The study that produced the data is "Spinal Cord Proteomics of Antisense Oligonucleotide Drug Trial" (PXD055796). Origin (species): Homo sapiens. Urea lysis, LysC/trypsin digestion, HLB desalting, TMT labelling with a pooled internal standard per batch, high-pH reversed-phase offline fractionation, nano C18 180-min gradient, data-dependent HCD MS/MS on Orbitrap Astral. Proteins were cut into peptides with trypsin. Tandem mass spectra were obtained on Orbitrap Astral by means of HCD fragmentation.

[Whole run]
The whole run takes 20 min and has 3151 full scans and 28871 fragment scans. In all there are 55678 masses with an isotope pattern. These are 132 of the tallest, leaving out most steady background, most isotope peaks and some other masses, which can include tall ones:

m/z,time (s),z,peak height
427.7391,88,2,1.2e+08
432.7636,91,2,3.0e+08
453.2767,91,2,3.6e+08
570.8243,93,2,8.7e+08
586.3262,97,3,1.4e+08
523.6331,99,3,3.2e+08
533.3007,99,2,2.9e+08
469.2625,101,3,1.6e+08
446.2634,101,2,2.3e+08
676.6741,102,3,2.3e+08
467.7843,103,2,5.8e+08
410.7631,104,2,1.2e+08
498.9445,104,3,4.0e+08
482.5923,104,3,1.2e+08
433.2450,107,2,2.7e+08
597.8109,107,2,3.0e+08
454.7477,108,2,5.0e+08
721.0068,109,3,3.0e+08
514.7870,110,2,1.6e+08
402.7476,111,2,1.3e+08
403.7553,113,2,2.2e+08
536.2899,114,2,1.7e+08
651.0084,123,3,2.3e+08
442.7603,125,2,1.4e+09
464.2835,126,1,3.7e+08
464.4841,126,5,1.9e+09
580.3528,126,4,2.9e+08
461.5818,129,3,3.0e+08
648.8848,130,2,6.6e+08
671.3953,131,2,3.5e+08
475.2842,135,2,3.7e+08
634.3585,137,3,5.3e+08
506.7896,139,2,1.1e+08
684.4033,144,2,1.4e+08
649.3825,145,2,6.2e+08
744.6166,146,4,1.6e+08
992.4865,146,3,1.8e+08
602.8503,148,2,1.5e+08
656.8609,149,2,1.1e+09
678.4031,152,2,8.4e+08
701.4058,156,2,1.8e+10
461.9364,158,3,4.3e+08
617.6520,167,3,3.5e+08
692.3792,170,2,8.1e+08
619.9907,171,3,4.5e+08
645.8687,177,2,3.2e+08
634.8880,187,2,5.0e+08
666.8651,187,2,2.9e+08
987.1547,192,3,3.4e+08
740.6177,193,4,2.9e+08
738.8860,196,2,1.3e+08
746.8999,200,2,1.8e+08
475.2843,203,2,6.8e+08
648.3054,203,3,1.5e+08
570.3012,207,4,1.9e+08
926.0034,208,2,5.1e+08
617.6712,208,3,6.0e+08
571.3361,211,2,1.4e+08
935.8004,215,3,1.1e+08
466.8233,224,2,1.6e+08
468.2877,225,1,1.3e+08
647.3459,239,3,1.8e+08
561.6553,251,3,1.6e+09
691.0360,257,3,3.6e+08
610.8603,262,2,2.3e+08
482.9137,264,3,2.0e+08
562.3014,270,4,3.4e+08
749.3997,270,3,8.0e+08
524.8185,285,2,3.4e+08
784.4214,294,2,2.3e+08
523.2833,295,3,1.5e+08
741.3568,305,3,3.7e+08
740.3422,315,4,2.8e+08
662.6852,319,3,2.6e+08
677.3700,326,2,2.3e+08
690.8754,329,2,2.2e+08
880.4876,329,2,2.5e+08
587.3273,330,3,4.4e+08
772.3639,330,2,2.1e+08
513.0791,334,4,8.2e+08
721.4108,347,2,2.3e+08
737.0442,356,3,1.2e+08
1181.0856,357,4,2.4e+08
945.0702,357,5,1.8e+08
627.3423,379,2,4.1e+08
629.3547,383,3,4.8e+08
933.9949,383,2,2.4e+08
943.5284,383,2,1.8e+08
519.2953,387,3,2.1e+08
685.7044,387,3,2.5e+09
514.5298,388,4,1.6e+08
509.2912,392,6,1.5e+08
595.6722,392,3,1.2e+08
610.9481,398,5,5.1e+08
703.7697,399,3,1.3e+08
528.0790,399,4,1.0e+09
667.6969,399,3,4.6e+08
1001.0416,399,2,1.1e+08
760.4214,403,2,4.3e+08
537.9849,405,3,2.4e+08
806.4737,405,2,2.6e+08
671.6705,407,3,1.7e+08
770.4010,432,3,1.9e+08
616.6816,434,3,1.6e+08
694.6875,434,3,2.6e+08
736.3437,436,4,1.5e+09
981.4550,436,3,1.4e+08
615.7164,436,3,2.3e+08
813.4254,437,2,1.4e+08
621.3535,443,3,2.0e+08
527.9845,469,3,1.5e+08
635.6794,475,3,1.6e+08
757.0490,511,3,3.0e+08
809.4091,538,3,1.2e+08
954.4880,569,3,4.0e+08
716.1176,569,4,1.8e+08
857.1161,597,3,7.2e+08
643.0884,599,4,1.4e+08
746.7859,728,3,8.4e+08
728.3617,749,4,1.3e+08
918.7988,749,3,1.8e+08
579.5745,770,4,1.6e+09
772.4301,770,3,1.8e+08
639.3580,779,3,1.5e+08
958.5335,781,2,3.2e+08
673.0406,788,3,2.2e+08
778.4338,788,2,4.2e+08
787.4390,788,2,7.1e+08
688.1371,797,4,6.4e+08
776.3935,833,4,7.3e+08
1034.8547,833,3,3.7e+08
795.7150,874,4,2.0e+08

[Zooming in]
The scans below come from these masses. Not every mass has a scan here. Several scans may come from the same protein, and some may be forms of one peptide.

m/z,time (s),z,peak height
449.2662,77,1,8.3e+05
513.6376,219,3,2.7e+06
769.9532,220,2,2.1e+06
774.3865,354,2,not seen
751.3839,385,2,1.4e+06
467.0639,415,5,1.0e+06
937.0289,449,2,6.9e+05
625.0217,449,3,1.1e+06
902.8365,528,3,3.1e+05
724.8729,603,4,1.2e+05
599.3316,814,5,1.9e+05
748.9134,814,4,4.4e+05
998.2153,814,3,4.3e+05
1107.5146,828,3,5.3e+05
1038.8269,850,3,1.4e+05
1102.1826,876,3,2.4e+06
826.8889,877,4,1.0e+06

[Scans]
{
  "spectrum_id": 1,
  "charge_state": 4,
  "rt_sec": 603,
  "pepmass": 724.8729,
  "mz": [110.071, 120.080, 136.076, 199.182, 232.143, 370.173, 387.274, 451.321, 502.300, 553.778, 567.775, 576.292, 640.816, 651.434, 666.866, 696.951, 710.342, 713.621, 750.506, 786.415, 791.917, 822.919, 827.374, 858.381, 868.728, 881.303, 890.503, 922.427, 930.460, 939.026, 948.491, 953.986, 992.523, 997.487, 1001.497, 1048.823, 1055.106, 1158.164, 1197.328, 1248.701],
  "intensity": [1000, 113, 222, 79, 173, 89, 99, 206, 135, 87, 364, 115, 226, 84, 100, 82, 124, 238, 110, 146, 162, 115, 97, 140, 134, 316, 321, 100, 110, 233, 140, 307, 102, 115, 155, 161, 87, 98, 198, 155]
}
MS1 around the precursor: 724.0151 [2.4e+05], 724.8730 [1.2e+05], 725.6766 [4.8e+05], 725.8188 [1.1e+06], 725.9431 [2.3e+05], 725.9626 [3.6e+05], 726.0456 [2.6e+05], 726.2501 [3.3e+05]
What each peak is:
ion	m/z
Imm-H	110.071
Imm-F	120.080
y3	387.274
y4	502.300
b8^2	567.775
b12-NH3^2	786.415
y8	930.460
b15^2	948.491
b7	997.487
y9	1001.497
Shortlist:
* (tmtpro)-NFTSAGDHIIIDGLHAESPDDLVR 0.90

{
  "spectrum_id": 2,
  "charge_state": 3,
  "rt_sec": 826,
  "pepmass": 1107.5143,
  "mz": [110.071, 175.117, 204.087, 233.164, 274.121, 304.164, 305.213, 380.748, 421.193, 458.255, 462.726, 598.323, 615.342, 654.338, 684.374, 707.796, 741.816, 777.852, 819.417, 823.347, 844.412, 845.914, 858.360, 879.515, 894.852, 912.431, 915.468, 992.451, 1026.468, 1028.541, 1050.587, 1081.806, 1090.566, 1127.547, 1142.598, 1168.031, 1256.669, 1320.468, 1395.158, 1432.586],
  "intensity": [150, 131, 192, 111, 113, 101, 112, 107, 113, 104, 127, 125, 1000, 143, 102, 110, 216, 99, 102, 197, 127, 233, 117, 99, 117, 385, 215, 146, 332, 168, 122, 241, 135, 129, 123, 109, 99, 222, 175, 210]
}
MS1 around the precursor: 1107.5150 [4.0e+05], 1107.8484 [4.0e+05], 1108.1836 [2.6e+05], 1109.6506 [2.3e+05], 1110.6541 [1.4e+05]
What each peak is:
ion	m/z
y1	175.117
C(cam)L internal	274.121
y2	304.164
cleaved tag	305.213
C(cam)LF internal	421.193
y5-NH3	598.323
y5	615.342
b3	654.338
y7	844.412
b5	912.431
y8	915.468
b6	1026.468
y9	1028.541
y10	1142.598
b10	1432.586
Shortlist:
* (tmtpro)-SDFEENGSM(ox)DNVC(cam)LFLNLANDPTIER 0.90

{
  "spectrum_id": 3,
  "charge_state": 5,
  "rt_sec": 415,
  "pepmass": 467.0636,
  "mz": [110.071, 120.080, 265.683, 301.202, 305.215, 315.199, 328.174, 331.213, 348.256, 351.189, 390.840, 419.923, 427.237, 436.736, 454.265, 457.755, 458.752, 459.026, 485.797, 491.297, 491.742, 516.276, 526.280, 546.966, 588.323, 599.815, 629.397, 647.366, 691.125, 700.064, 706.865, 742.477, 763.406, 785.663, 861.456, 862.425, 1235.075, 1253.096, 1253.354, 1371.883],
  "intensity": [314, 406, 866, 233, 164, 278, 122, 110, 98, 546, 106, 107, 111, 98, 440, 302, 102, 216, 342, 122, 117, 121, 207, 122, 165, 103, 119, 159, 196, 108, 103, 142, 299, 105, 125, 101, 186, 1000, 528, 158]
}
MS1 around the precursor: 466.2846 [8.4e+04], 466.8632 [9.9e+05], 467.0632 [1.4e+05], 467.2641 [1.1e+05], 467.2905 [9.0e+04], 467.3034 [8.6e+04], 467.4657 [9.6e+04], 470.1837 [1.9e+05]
What each peak is: nothing assigned
Shortlist: unknown

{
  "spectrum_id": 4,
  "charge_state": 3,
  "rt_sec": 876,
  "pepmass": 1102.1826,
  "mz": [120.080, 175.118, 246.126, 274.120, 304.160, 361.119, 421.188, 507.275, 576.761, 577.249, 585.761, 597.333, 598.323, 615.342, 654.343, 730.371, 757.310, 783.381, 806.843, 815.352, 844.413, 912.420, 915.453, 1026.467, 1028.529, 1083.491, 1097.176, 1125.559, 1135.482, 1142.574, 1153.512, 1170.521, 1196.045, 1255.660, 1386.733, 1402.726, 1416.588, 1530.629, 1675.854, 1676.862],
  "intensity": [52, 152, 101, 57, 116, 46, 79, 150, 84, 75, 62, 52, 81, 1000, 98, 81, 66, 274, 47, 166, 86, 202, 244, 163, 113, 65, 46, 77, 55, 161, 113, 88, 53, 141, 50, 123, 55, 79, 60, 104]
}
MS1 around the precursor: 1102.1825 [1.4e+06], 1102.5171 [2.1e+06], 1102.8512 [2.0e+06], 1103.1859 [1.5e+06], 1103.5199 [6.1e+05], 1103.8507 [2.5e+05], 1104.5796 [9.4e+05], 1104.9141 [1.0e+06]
Relative to scan 2, the neutral mass is about 16.00 Da lighter. Recurring here: scan 2's b6, y1, y2, y5, y7, y8, y9 and y10. Shifted by that mass: that scan's b10 to 1416.588.
What each peak is:
ion	m/z
Imm-F	120.080
y1	175.118
C(cam)L-CO internal	246.126
C(cam)L internal	274.120
y2	304.160
MDN internal	361.119
C(cam)LF internal	421.188
b2	507.275
y5-H2O	597.333
y5-NH3	598.323
y5	615.342
b3	654.343
y6	730.371
b4	783.381
y7	844.413
b5	912.420
y8	915.453
b6	1026.467
y9	1028.529
b7	1083.491
y10-NH3	1125.559
y10	1142.574
b8	1170.521
y11	1255.660
y12	1402.726
b10	1416.588
b11	1530.629
y14	1675.854
y14 M+1	1676.862
Shortlist:
* (tmtpro)-SDFEENGSMDNVC(cam)LFLNLANDPTIER 0.99

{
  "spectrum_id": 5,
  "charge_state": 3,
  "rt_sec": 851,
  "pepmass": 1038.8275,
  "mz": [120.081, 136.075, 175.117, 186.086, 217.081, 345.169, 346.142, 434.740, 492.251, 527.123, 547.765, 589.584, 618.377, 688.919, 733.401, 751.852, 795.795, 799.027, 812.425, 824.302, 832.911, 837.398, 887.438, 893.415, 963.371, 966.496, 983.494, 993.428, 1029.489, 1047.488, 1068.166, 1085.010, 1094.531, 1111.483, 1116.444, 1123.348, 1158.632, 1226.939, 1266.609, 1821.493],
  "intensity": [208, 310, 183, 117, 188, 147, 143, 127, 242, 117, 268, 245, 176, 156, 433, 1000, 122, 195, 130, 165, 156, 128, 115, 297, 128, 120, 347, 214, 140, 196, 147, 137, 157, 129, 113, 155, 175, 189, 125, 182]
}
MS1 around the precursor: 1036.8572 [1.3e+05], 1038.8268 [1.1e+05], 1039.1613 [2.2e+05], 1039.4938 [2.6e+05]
What each peak is:
ion	m/z
Imm-F	120.081
Imm-Y	136.075
y1	175.117
b3	618.377
b4	733.401
y8	893.415
b6	983.494
y10-CH4SO	1047.488
b7-H2O	1094.531
y10	1111.483
Shortlist:
* (tmtpro)-DVVDYSEENFAIVFAAM(ox)GVNM(ox)ETAR 0.90

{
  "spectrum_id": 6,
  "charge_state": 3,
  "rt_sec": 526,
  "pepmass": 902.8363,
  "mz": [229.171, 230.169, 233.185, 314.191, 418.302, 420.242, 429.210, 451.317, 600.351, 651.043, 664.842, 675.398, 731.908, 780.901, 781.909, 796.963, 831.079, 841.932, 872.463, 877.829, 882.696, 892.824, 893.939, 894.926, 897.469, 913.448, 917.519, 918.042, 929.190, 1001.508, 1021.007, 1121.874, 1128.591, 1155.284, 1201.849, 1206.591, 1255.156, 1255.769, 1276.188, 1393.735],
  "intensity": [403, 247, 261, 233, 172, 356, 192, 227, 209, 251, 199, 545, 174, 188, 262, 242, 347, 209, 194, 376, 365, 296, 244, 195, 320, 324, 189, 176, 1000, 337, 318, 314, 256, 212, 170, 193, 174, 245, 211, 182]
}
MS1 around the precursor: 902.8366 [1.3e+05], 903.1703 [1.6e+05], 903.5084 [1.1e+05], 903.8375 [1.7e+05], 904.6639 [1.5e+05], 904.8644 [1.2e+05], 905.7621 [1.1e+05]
What each peak is:
ion	m/z
b1	420.242
y1	451.317
b4	675.398
b8-NH3^2	731.908
b9^2	796.963
y4	872.463
b11^2	918.042
y5	1001.508
b14^2	1128.591
Shortlist:
* (tmtpro)-DAALNK(tmtpro)EELLEYEEK(tmtpro) 0.70

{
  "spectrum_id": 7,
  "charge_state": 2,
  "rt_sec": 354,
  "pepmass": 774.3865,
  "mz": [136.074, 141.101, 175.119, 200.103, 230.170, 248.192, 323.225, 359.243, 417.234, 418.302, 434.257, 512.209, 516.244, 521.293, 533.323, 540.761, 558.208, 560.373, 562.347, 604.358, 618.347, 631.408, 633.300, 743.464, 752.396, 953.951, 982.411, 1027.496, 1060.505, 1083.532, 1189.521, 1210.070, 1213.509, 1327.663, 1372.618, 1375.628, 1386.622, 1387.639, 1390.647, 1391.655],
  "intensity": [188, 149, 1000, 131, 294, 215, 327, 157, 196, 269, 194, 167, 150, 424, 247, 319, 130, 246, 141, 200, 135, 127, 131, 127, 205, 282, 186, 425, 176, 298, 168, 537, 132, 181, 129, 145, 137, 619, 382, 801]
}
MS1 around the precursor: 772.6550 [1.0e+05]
What each peak is:
ion	m/z
Imm-Y	136.074
y1	175.119
y3	359.243
b2	521.293
y9	1027.496
b7	1060.505
Shortlist:
* (tmtpro)-TDMSSYAEALR 0.60

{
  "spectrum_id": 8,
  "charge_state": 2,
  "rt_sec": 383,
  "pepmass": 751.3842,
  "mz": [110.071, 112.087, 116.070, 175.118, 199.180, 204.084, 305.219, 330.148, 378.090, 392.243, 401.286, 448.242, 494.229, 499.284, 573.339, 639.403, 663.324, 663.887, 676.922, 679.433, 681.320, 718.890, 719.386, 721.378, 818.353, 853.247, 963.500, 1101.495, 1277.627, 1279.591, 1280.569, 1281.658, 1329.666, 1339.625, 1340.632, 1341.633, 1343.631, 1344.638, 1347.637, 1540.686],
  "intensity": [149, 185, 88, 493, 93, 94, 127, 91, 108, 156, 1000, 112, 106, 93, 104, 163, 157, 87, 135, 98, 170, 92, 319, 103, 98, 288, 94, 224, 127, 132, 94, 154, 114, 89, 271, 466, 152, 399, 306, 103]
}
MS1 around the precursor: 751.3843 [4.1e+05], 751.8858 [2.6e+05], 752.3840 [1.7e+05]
What each peak is:
ion	m/z
Imm-R-NH3	112.087
y1	175.118
b1	392.243
y3	401.286
y4-NH3	499.284
y5	573.339
b3	681.320
b7	1101.495
Shortlist:
* (tmtpro)-SC(cam)EFTGDILR 0.98

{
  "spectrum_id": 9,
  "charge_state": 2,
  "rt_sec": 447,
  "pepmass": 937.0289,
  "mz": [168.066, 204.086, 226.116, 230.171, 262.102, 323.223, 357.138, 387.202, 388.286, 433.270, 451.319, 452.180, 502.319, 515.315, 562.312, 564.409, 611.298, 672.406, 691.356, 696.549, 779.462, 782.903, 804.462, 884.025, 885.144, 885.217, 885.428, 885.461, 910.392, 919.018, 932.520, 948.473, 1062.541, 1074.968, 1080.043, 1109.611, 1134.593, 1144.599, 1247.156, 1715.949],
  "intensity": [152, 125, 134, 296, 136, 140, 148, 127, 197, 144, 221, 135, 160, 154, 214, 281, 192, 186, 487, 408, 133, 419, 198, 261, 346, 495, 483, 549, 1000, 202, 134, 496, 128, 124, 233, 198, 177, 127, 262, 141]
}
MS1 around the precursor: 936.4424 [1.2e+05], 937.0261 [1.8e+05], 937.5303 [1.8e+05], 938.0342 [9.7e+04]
What each peak is:
ion	m/z
b1	433.270
y1	451.319
b2	562.312
y2	564.409
b3	691.356
b7-H2O	1144.599
Shortlist:
* (tmtpro)-QEEIQETFIK(tmtpro) 0.90

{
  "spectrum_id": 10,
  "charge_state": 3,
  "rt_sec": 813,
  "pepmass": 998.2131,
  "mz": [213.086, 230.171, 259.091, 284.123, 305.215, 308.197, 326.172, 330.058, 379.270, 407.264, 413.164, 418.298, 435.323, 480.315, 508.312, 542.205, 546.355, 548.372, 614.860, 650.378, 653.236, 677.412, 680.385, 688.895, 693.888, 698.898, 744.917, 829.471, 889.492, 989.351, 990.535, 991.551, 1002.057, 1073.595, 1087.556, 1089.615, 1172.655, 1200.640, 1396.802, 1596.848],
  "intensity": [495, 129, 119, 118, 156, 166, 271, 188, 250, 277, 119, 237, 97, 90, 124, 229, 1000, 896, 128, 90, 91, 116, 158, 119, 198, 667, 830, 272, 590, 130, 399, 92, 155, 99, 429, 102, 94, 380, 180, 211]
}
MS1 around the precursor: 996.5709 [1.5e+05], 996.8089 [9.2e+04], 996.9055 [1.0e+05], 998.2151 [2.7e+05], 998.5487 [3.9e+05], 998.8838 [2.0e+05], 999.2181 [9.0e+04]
What each peak is:
ion	m/z
PD internal	213.086
EE internal	259.091
PGE internal	284.123
cleaved tag	305.215
PPL internal	308.197
LPD internal	326.172
PPLV internal	407.264
PGEE internal	413.164
b1	418.298
PPLVT internal	508.312
PGEEE internal	542.205
b2	546.355
y2	548.372
y9^2	650.378
y3	677.412
y10^2	698.898
b5	829.471
y5	889.492
y6	990.535
b7	1087.556
y7	1089.615
b8	1200.640
y10	1396.802
b12	1596.848
Shortlist:
* (tmtpro)-LQPGEEELPDIAPPLVTPDEPK(tmtpro) 0.99

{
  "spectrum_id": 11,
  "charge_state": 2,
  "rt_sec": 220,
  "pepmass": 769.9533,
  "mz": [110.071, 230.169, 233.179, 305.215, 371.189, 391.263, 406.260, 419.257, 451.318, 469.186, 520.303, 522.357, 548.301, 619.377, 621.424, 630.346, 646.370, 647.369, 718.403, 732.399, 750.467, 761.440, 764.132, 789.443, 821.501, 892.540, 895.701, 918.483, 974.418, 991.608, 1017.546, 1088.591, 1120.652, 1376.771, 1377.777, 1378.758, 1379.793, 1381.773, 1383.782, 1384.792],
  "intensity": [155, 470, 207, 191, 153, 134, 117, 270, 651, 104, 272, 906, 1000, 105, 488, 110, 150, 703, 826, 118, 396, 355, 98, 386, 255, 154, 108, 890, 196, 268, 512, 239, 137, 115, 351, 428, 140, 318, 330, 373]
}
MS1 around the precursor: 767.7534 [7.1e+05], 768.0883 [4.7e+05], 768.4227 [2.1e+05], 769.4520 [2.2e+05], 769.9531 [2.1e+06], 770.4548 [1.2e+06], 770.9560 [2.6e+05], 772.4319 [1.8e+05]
What each peak is:
ion	m/z
cleaved tag	305.215
EVAA internal	371.189
a1	391.263
b1	419.257
y1	451.318
a2	520.303
y2	522.357
b2	548.301
a3	619.377
y3	621.424
b3-NH3	630.346
b3	647.369
b4	718.403
y4	750.467
p-NH3^2	761.440
b5	789.443
y5	821.501
y6	892.540
b6	918.483
y7	991.608
b7	1017.546
b8	1088.591
y8	1120.652
Shortlist:
* (tmtpro)-NEVAAEVAK(tmtpro) 0.99

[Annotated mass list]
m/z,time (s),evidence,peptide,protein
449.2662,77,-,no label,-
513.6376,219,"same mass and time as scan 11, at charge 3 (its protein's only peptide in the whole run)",(tmtpro)-NEVAAEVAK(tmtpro),MARS1 (rests on one peptide)
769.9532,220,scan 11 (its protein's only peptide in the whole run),(tmtpro)-NEVAAEVAK(tmtpro),MARS1 (rests on one peptide)
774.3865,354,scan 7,(tmtpro)-TDMSSYAEALR (uncertain),"ATP6V1B2 (or a close relative), if the peptide is right"
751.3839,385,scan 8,(tmtpro)-SC(cam)EFTGDILR,ATP6V1B2
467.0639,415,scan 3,no label,-
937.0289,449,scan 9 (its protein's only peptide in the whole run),(tmtpro)-QEEIQETFIK(tmtpro),DMXL1 (rests on one peptide)
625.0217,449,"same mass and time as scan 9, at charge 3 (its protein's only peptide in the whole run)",(tmtpro)-QEEIQETFIK(tmtpro),DMXL1 (rests on one peptide)
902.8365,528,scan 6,(tmtpro)-DAALNK(tmtpro)EELLEYEEK(tmtpro) (uncertain),"USP5, if the peptide is right"
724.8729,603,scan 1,(tmtpro)-NFTSAGDHIIIDGLHAESPDDLVR,MIPEP
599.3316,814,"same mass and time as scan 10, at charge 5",(tmtpro)-LQPGEEELPDIAPPLVTPDEPK(tmtpro),USP5
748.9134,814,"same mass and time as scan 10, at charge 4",(tmtpro)-LQPGEEELPDIAPPLVTPDEPK(tmtpro),USP5
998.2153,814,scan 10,(tmtpro)-LQPGEEELPDIAPPLVTPDEPK(tmtpro),USP5
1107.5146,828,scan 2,(tmtpro)-SDFEENGSM(ox)DNVC(cam)LFLNLANDPTIER,ATP6V1B2
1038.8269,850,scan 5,(tmtpro)-DVVDYSEENFAIVFAAM(ox)GVNM(ox)ETAR,ATP6V1B2
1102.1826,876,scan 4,(tmtpro)-SDFEENGSMDNVC(cam)LFLNLANDPTIER,ATP6V1B2
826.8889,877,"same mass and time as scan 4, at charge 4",(tmtpro)-SDFEENGSMDNVC(cam)LFLNLANDPTIER,ATP6V1B2

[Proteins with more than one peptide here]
- Scans 2, 4, 5 and 8: 3 peptides of V-type proton ATPase subunit B, brain isoform (ATP6V1B2, P21281). These scans cover residues 111-120, 218-242 and 246-271 of its 511 residues. Scan 7 may belong here too.